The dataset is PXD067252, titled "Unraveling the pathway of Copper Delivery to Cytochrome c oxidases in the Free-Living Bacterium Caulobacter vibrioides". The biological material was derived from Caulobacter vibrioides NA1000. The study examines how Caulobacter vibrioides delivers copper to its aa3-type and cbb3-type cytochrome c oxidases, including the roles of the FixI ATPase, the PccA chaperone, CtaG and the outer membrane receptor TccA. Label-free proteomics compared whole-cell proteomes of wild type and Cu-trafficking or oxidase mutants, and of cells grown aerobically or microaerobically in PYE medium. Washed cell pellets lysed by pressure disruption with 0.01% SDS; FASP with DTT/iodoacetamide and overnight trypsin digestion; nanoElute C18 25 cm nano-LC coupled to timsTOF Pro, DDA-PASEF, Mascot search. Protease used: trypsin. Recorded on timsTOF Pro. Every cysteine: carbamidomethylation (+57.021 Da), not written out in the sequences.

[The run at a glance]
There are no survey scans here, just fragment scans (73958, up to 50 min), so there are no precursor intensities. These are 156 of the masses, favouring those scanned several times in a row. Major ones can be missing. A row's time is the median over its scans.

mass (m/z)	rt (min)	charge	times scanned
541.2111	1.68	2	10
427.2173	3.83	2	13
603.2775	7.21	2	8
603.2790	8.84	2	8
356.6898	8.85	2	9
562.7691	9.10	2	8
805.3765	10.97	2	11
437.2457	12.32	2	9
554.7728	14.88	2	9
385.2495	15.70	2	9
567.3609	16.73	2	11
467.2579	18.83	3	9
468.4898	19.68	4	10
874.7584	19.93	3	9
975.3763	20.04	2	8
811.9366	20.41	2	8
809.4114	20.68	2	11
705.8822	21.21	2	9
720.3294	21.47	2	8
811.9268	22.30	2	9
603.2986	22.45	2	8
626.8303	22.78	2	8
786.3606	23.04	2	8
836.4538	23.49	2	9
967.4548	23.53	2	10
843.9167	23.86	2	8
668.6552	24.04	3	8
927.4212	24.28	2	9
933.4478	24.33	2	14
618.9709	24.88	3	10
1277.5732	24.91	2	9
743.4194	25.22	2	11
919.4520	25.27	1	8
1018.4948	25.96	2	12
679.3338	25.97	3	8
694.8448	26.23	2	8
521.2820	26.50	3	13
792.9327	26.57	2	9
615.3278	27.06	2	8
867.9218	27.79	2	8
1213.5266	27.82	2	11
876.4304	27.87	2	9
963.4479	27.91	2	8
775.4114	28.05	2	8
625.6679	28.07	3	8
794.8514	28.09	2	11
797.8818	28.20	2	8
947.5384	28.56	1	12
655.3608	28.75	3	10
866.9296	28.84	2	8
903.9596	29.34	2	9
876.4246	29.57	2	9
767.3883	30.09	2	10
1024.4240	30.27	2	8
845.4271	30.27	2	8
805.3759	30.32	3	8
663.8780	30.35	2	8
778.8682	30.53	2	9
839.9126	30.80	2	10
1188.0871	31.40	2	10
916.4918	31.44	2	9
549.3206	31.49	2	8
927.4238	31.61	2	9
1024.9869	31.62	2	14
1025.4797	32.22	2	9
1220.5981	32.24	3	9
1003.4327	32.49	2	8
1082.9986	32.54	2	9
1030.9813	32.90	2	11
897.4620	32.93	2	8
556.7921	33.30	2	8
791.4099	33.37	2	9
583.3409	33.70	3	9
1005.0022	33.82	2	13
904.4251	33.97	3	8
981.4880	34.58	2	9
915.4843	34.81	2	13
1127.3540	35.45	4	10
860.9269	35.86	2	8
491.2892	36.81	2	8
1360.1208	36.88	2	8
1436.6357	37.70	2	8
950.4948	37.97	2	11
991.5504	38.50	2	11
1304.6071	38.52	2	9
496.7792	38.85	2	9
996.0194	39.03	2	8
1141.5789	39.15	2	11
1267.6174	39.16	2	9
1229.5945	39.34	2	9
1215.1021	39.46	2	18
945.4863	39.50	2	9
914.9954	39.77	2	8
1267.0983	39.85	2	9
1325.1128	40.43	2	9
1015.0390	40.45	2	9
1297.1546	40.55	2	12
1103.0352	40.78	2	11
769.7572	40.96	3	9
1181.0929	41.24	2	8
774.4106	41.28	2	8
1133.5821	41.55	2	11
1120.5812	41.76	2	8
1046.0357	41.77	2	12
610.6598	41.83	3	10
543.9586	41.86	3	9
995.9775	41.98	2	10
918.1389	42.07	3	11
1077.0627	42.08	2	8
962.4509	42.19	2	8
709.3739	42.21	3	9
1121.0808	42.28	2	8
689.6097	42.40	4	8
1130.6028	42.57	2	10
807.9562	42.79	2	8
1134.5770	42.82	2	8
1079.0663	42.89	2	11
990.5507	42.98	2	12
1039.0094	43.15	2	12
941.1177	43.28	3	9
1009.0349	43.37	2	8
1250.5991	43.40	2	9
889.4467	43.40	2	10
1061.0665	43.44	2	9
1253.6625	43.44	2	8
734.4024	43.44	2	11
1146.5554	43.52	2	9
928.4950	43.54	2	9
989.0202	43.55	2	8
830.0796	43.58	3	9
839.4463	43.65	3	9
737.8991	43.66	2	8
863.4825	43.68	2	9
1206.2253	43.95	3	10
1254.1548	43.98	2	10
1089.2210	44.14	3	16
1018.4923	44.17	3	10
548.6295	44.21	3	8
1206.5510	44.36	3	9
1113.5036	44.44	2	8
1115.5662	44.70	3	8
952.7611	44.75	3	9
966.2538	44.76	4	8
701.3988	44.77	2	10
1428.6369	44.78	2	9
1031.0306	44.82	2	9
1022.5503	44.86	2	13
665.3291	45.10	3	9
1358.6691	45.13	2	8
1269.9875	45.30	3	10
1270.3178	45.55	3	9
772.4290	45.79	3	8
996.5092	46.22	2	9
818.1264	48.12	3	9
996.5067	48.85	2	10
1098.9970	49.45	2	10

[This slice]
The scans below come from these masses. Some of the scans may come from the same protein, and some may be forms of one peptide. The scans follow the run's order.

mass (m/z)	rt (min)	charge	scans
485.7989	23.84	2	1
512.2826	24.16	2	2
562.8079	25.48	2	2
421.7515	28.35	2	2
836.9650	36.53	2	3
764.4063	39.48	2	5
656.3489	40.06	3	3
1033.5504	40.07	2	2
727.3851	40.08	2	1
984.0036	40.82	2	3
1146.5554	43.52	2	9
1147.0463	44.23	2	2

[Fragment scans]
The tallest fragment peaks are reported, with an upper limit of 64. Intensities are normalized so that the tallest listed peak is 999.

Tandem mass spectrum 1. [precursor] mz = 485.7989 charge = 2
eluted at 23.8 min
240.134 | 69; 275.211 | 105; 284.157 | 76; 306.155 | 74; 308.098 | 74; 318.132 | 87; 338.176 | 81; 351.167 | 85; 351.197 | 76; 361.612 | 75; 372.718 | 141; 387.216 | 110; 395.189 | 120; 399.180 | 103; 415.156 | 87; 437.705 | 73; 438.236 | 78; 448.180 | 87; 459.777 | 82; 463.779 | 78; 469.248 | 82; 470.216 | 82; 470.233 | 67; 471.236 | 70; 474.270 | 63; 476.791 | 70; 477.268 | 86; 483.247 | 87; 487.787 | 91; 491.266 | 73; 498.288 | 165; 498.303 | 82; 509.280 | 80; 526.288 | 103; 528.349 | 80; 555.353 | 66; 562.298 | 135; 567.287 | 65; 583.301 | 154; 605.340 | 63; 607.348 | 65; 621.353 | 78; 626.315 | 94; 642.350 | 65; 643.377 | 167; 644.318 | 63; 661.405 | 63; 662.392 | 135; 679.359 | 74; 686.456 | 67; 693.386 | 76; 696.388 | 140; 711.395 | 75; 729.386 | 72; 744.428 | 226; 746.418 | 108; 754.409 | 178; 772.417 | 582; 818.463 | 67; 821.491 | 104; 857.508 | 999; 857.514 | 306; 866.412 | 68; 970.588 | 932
Candidates: {"LLTDT[Dehydrated]LGKK": 0.70, "LLTD[Dehydrated]TLGKK": 0.05}
The site of the modification is ambiguous.
Source protein: Enolase (eno, B8GW68), if the peptide is right
Peak identities under the best match: 275.21 [y2], 372.72 [y7^2+], 476.79 [parent-H2O^2+], 526.29 [b5], 528.35 [y5], 621.35 [b6-H2O], 643.38 [y6], 696.39 [b7], 744.43 [y7], 857.51 [y8], 970.59 [parent]

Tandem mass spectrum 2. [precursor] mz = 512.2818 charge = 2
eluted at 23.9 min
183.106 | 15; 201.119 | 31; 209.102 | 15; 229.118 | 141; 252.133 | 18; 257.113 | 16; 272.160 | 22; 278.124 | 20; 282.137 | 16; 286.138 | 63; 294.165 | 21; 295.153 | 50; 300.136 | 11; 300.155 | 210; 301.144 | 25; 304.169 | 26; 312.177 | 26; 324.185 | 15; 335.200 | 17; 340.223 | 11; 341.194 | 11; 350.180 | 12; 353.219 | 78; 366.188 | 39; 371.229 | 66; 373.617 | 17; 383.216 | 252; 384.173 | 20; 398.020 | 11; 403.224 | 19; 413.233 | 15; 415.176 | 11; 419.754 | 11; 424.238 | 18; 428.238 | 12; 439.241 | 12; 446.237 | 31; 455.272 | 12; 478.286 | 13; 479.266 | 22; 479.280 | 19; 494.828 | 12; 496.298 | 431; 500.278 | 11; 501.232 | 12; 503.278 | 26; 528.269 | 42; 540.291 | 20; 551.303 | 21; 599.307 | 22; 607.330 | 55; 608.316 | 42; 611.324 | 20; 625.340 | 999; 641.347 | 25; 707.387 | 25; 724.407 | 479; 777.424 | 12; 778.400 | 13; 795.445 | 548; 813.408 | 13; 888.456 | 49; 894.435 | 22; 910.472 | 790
Candidates: {"IDAVELAHR": 0.99}
Source protein: Enolase (eno, B8GW68)
Peak identities: 209.10 [int(AH)], 229.12 [b2], 272.16 [a3], 286.14 [int(DAV)], 294.17 [y2-H2O], 295.15 [y2-NH3], 300.16 [b3], 304.17 [y5-H2O^2+], 312.18 [y2], 366.19 [y3-NH3], 383.22 [y3], 478.29 [y4-H2O], 496.30 [y4], 503.28 [parent-H2O^2+], 528.27 [b5], 607.33 [y5-H2O], 608.32 [y5-NH3], 625.34 [y5], 641.35 [b6], 707.39 [y6-NH3], 724.41 [y6], 795.45 [y7], 910.47 [y8]

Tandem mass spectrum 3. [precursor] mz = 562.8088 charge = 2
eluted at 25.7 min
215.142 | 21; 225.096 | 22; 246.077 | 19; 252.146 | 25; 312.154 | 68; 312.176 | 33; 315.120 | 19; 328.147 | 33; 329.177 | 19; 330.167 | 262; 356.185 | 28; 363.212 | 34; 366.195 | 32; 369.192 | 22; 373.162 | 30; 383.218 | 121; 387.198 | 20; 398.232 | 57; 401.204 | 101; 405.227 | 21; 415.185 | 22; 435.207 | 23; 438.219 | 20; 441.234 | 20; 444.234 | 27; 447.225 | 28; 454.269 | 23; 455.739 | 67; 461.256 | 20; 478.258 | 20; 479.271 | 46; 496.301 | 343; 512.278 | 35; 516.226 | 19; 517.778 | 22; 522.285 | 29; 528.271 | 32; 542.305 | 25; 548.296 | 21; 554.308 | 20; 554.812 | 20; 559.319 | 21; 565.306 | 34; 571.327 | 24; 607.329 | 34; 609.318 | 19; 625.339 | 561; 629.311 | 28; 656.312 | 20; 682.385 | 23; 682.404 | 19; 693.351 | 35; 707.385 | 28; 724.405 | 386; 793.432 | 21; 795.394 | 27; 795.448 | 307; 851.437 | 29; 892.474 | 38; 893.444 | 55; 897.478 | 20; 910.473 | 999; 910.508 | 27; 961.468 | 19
Relative to scan 2, this peptide measures about 101.05 Da heavier. Shared peaks include scan 2's y2, y3, y4, y5, y6, y7 and y8. Moved by the same mass: scan 2's b2 to 330.17 (b3 here), b3 to 401.20 (b4 here), b5 to 629.31 (b6 here).
Candidates: {"TIDAVELAHR": 0.99}
Source protein: Enolase (eno, B8GW68)
Peak identities: 215.14 [b2], 312.15 [b3-H2O], 312.18 [y2], 330.17 [b3], 366.20 [y3-NH3], 383.22 [y3], 398.23 [y7^2+], 401.20 [b4], 415.19 [int(DAVE)], 447.23 [y8-NH3^2+], 455.74 [y8^2+], 479.27 [y4-NH3], 496.30 [y4], 512.28 [y9^2+], 607.33 [y5-H2O], 625.34 [y5], 629.31 [b6], 707.39 [y6-NH3], 724.41 [y6], 795.45 [y7], 892.47 [y8-H2O], 893.44 [y8-NH3], 910.47 [y8]

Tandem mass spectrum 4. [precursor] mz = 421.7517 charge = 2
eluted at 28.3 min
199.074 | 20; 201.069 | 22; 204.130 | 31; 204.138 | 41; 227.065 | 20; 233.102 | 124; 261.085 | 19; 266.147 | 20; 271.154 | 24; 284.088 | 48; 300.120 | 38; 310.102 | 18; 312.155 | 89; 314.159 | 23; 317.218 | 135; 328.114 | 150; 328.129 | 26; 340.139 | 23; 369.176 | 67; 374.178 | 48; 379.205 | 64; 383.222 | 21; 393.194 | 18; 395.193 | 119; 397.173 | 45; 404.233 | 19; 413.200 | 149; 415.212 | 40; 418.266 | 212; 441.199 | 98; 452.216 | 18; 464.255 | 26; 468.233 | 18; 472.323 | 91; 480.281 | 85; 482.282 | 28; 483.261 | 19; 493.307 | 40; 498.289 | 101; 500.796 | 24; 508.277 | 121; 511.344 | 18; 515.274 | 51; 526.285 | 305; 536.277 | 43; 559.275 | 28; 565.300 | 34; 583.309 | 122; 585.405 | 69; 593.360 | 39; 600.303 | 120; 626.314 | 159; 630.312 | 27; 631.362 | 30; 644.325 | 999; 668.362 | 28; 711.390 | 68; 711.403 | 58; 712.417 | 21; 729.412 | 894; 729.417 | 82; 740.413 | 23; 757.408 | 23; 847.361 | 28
Candidates: {"LLTD[Dehydrated]TLGK": 0.65, "LLT[Dehydrated]DTLGK": 0.20}
The site of the modification is ambiguous.
Source protein: Enolase (eno, B8GW68)
Peak identities under the best match: 204.13 [y2], 300.12 [int(TD[Dehydrated]T)], 312.16 [int(LTD[Dehydrated])], 317.22 [y3], 369.18 [int(D[Dehydrated]TLG)], 413.20 [int(LTD[Dehydrated]T)], 418.27 [y4], 498.29 [a5], 508.28 [b5-H2O], 515.27 [y5], 526.29 [b5], 711.40 [y7-H2O], 729.41 [y7]

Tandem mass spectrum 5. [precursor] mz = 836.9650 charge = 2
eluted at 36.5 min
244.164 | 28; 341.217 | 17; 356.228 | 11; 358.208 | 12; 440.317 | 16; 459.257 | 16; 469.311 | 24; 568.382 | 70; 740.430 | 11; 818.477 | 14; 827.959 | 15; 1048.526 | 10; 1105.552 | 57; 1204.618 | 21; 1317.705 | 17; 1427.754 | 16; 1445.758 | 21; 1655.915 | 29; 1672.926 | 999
Candidates: {"KVQLVGDDLFVTNPK": 0.99}
Source protein: Enolase (eno, B8GW68)
Peak identities: 244.16 [y2], 341.22 [int(VQL)], 356.23 [b3], 358.21 [y3], 459.26 [y4], 469.31 [b4], 568.38 [b5], 740.43 [b7], 818.48 [y7], 827.96 [parent-H2O^2+], 1048.53 [y9], 1105.55 [y10], 1204.62 [y11], 1317.71 [y12], 1427.75 [y13-H2O], 1445.76 [y13], 1672.93 [parent]

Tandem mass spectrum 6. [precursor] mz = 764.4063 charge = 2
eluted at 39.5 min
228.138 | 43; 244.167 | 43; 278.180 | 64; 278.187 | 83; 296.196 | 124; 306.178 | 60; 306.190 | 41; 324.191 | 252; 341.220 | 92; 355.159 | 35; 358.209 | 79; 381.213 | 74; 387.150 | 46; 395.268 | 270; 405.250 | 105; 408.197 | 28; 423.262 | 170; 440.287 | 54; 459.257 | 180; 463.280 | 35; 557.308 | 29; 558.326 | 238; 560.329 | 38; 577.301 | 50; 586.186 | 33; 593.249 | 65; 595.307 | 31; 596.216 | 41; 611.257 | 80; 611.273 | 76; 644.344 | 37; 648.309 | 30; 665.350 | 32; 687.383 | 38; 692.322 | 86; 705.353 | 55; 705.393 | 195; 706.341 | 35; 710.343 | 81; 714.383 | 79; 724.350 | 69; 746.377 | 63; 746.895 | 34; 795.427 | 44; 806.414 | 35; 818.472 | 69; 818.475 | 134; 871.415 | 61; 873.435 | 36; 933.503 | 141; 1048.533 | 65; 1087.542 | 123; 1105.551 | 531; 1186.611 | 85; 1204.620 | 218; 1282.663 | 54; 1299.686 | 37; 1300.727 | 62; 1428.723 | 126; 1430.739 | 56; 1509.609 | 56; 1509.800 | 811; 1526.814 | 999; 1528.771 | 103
Compared with scan 5, this peptide measures about 145.12 Da lighter. The peaks in common include that scan's y2, y3, y4, y7, y9, y10 and y11. Shifted by that mass: that scan's b4 to 324.19 (b3 here), b5 to 423.26 (b4 here), b7 to 595.31 (b6 here).
Candidates: {"VQ[Ammonia-loss]LVGDDLFVTNPK": 0.65}
Source protein: Enolase (eno, B8GW68), if the peptide is right
Peak identities: 244.17 [y2], 296.20 [a3], 306.18 [b3-H2O], 324.19 [b3], 358.21 [y3], 381.21 [int(Q[Ammonia-loss]LVG)], 387.15 [int(VGDD)], 395.27 [a4], 405.25 [b4-H2O], 423.26 [b4], 459.26 [y4], 558.33 [y5], 577.30 [b6-H2O], 595.31 [b6], 687.38 [y6-H2O], 692.32 [b7-H2O], 705.39 [y6], 710.34 [b7], 818.48 [y7], 933.50 [y8], 1048.53 [y9], 1087.54 [y10-H2O], 1105.55 [y10], 1186.61 [y11-H2O], 1204.62 [y11], 1299.69 [y12-H2O], 1428.72 [y13]

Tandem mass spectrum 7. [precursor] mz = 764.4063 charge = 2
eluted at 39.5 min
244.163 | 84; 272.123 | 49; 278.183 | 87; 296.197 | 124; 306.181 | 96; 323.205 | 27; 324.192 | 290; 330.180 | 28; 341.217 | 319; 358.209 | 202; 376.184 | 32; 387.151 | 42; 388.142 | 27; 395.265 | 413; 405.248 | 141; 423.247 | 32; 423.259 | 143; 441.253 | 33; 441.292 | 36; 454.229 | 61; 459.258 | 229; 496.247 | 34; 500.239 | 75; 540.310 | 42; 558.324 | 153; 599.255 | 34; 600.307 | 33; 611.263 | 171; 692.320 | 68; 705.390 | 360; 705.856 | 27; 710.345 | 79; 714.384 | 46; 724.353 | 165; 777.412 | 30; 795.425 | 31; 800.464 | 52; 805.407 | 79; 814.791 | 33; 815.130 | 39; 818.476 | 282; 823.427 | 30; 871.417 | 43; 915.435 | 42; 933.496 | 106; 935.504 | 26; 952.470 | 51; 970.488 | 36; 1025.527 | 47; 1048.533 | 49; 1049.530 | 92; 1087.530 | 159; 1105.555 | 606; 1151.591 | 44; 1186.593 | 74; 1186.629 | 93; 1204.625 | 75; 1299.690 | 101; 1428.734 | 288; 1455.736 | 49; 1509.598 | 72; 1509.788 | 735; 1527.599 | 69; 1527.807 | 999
Relative to scan 5, the neutral mass is about 145.12 Da lighter. Recurring here: that scan's y2, y3, y4, y7, y9, y10 and y11. Shifted by that mass: scan 5's b4 to 324.19 (b3 here), b5 to 423.26 (b4 here).
Candidates: {"VQ[Ammonia-loss]LVGDDLFVTNPK": 0.70}
Source protein: Enolase (eno, B8GW68), if the peptide is right
Peak identities: 244.16 [y2], 272.12 [int(VGD)], 296.20 [a3], 306.18 [b3-H2O], 324.19 [b3], 358.21 [y3], 376.18 [int(DLF)], 387.15 [int(VGDD)], 395.27 [a4], 405.25 [b4-H2O], 423.26 [b4], 441.25 [y4-H2O], 459.26 [y4], 540.31 [y5-H2O], 558.32 [y5], 692.32 [b7-H2O], 705.39 [y6], 705.86 [y13-H2O^2+], 710.35 [b7], 795.43 [a8], 800.46 [y7-H2O], 805.41 [b8-H2O], 818.48 [y7], 823.43 [b8], 933.50 [y8], 952.47 [b9-H2O], 970.49 [b9], 1048.53 [y9], 1087.53 [y10-H2O], 1105.56 [y10], 1186.59 [y11-H2O], 1204.63 [y11], 1299.69 [y12-H2O], 1428.73 [y13], 1527.81 [parent]

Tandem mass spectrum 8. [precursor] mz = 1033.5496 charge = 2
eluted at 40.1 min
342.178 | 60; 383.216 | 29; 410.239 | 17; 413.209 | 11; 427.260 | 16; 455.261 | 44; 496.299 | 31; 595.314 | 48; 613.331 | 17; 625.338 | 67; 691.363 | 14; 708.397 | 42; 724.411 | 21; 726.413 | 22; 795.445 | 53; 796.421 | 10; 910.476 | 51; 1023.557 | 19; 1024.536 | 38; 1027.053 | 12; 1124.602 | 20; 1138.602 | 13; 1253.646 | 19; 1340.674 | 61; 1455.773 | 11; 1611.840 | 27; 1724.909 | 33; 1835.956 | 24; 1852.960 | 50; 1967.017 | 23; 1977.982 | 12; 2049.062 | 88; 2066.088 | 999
Compared with scan 3, this peptide measures about 941.48 Da heavier. Recurring here: that scan's y3, y4, y5, y6, y7 and y8. Moved by the same mass: scan 3's y2 to 1253.65 (y11 here).
Candidates: {"VNQIGTLSETIDAVELAHR": 0.99}
Source protein: Enolase (eno, B8GW68)
Peak identities: 342.18 [b3], 383.22 [y3], 455.26 [b4], 496.30 [y4], 595.31 [b6-H2O], 613.33 [b6], 625.34 [y5], 708.40 [b7-H2O], 724.41 [y6], 726.41 [b7], 795.45 [y7], 796.42 [b8-NH3], 910.48 [y8], 1023.56 [y9], 1024.54 [parent-H2O^2+], 1124.60 [y10], 1138.60 [b11-H2O], 1253.65 [y11], 1340.67 [y12], 1611.84 [y15], 1724.91 [y16], 1835.96 [y17-NH3], 1852.96 [y17], 1967.02 [y18], 2066.09 [parent]

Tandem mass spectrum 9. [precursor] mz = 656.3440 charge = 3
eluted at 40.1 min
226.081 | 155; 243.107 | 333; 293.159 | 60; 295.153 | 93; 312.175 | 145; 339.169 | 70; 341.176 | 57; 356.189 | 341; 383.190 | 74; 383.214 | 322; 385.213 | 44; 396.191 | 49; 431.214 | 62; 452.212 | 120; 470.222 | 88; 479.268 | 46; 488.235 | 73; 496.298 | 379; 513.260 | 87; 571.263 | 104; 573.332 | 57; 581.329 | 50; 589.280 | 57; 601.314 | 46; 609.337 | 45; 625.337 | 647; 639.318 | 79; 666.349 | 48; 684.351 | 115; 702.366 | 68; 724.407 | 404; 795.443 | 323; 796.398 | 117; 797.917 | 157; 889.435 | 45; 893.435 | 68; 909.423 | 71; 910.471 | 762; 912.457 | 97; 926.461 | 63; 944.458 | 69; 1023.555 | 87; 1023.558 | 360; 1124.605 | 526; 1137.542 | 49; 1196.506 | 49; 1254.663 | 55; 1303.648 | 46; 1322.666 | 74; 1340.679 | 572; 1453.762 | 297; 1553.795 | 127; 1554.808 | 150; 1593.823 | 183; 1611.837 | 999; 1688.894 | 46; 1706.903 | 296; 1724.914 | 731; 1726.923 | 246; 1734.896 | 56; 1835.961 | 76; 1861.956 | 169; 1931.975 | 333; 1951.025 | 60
Compared with scan 8, this peptide measures about 99.07 Da lighter. The peaks in common include scan 8's y6, y7, y8, y9, y10, y12, y15 and y16. Shifted by that mass: scan 8's b3 to 243.11 (b2 here), b4 to 356.19 (b3 here).
Candidates: {"NQIGTLSETIDAVELAHR": 0.99}
Source protein: Enolase (eno, B8GW68)
Peak identities: 226.08 [b2-NH3], 243.11 [b2], 295.15 [y2-NH3], 312.18 [y2], 339.17 [b3-NH3], 356.19 [b3], 383.21 [y3], 396.19 [b4-NH3], 431.21 [int(TLSE)], 479.27 [y4-NH3], 496.30 [y4], 609.34 [b6-H2O], 625.34 [y5], 724.41 [y6], 795.44 [y7], 893.44 [y8-NH3], 910.47 [y8], 926.46 [b9-H2O], 944.46 [b9], 1023.56 [y9], 1124.61 [y10], 1322.67 [y12-H2O], 1340.68 [y12], 1453.76 [y13], 1554.81 [y14], 1593.82 [y15-H2O], 1611.84 [y15], 1706.90 [y16-H2O], 1724.91 [y16], 1835.96 [y17-NH3]

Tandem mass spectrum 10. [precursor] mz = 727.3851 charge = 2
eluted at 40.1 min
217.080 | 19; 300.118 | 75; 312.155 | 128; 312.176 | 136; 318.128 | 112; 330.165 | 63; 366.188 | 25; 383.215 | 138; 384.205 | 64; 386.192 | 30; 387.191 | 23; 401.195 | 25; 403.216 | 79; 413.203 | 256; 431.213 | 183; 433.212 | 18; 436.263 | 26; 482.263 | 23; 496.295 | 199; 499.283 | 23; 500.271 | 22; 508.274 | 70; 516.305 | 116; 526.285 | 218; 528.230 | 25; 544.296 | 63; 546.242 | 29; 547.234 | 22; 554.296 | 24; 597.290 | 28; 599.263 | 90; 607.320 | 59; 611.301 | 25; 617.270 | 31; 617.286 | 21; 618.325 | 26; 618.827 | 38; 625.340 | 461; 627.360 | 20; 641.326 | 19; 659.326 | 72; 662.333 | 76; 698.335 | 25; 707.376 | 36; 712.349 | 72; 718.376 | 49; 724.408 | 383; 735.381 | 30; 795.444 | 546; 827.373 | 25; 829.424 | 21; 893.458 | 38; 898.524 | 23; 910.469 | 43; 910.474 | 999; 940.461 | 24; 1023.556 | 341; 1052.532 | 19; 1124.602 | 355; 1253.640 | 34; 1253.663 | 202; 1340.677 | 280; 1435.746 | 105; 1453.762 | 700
Relative to scan 3, this peptide measures about 329.15 Da heavier. The peaks in common include that scan's y2, y3, y4, y5, y6, y7 and y8. Shifted by that mass: scan 3's b2 to 544.30 (b5 here), b3 to 659.33 (b6 here).
Candidates: {"LSETIDAVELAHR": 0.99}
Source protein: Enolase (eno, B8GW68)
Peak identities: 217.08 [int(SE)], 300.12 [int(SET-H2O)], 312.16 [b3-H2O], 312.18 [y2], 318.13 [int(SET)], 330.17 [b3], 366.19 [y3-NH3], 383.22 [y3], 403.22 [a4], 413.20 [b4-H2O], 431.21 [b4], 496.30 [y4], 516.31 [a5], 526.29 [b5-H2O], 544.30 [b5], 554.30 [y10-NH3^2+], 618.33 [y11-H2O^2+], 618.83 [y11-H2O^2+ isotope], 625.34 [y5], 659.33 [b6], 662.33 [y12-NH3^2+], 707.38 [y6-NH3], 712.35 [b7-H2O], 718.38 [parent-H2O^2+], 724.41 [y6], 795.44 [y7], 829.42 [b8], 910.47 [y8], 940.46 [b9-H2O], 1023.56 [y9], 1124.60 [y10], 1253.64 [y11], 1340.68 [y12], 1453.76 [parent]

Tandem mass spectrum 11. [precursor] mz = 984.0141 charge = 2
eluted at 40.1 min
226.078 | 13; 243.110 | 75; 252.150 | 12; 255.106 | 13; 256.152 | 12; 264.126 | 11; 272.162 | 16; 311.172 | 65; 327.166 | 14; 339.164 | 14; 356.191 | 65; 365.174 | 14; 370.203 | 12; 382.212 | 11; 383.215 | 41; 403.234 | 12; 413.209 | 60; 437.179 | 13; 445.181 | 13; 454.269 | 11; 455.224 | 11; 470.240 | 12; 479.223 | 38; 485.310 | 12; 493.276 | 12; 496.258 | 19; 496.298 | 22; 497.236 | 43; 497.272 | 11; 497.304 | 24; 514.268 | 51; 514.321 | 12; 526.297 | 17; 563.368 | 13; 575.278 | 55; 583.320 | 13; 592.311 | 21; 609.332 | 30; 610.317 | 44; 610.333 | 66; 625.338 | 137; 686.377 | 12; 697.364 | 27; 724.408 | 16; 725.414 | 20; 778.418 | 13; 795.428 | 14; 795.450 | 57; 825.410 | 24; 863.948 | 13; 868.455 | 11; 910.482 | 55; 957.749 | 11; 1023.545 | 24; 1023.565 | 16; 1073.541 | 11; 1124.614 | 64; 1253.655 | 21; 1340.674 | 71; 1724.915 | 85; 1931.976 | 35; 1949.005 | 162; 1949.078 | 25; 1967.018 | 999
The same neutral mass as scan 9, in a different charge state and at about the same time. Shared peaks include that scan's y5, y6, y7, y8, y9, y10, y12 and y16.
Candidates: {"NQIGTLSETIDAVELAHR": 0.99}
Source protein: Enolase (eno, B8GW68)
Peak identities: 226.08 [b2-NH3], 243.11 [b2], 272.16 [int(IGT)], 339.16 [b3-NH3], 356.19 [b3], 383.22 [y3], 413.21 [b4], 496.26 [b5-H2O], 496.30 [y4], 497.24 [b5-NH3], 514.27 [b5], 609.33 [b6-H2O], 610.32 [b6-NH3], 625.34 [y5], 697.36 [b7-NH3], 724.41 [y6], 778.42 [y7-NH3], 795.45 [y7], 825.41 [b8-H2O], 910.48 [y8], 1023.57 [y9], 1124.61 [y10], 1253.66 [y11], 1340.67 [y12], 1724.92 [y16], 1967.02 [parent]

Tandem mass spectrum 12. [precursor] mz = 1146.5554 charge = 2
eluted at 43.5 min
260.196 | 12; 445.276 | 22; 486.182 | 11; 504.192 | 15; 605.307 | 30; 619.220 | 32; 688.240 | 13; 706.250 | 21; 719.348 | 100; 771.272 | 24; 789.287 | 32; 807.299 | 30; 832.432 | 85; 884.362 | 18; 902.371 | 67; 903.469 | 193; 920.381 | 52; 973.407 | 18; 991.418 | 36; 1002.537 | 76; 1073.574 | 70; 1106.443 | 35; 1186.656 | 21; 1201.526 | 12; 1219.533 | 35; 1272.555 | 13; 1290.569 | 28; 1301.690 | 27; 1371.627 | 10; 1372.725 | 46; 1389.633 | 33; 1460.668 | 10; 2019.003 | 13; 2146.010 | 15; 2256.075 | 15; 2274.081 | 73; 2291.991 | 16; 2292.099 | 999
Candidates: {"SGETEDSTIADLAVALNCGQIK": 0.99}
Source protein: Enolase (eno, B8GW68)
Peak identities: 260.20 [y2], 445.28 [y4], 486.18 [b5-H2O], 504.19 [b5], 605.31 [y5], 619.22 [b6], 688.24 [b7-H2O], 706.25 [b7], 719.35 [y6], 789.29 [b8-H2O], 807.30 [b8], 832.43 [y7], 902.37 [b9-H2O], 903.47 [y8], 920.38 [b9], 973.41 [b10-H2O], 991.42 [b10], 1002.54 [y9], 1073.57 [y10], 1106.44 [b11], 1186.66 [y11], 1201.53 [b12-H2O], 1219.53 [b12], 1272.56 [b13-H2O], 1290.57 [b13], 1301.69 [y12], 1371.63 [b14-H2O], 1372.73 [y13], 1389.63 [b14], 1460.67 [b15], 2019.00 [y19], 2292.10 [parent]

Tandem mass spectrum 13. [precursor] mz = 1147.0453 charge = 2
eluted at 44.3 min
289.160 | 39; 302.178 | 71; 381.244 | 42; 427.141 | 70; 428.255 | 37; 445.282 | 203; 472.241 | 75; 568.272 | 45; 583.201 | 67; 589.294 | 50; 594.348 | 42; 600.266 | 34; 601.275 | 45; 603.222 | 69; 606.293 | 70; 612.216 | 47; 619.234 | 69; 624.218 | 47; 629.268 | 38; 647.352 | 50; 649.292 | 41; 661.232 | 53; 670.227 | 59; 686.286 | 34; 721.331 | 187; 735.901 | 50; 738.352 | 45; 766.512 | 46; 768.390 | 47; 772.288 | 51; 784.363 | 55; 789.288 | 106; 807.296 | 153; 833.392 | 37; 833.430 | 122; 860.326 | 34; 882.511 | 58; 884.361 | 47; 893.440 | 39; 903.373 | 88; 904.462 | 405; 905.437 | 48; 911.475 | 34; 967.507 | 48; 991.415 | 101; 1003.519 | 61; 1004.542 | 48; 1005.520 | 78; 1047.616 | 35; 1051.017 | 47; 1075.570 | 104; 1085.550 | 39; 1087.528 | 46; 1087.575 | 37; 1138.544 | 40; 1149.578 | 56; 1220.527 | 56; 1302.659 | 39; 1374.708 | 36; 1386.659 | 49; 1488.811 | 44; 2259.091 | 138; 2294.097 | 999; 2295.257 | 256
Candidates: no confident match

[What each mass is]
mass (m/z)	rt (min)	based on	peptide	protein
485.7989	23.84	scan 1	LLTDT[Dehydrated]LGKK (uncertain)	eno, if the peptide is right
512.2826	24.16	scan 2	IDAVELAHR	eno
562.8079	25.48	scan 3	TIDAVELAHR	eno
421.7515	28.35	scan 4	LLTD[Dehydrated]TLGK (site uncertain)	eno
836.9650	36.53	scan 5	KVQLVGDDLFVTNPK	eno
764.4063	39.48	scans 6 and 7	VQ[Ammonia-loss]LVGDDLFVTNPK (uncertain)	eno, if the peptide is right
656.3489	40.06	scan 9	NQIGTLSETIDAVELAHR	eno
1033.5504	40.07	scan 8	VNQIGTLSETIDAVELAHR	eno
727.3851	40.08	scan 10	LSETIDAVELAHR	eno
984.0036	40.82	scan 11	NQIGTLSETIDAVELAHR	eno
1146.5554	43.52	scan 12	SGETEDSTIADLAVALNCGQIK	eno
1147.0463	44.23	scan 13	unknown	-

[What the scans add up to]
- Scans 2, 3, 4, 5, 8, 9, 10, 11 and 12: 8 peptides of Enolase (eno, B8GW68). These scans cover residues 298-320, 338-356 and 367-388 of its 426 residues. Scans 1, 6 and 7 may belong here too.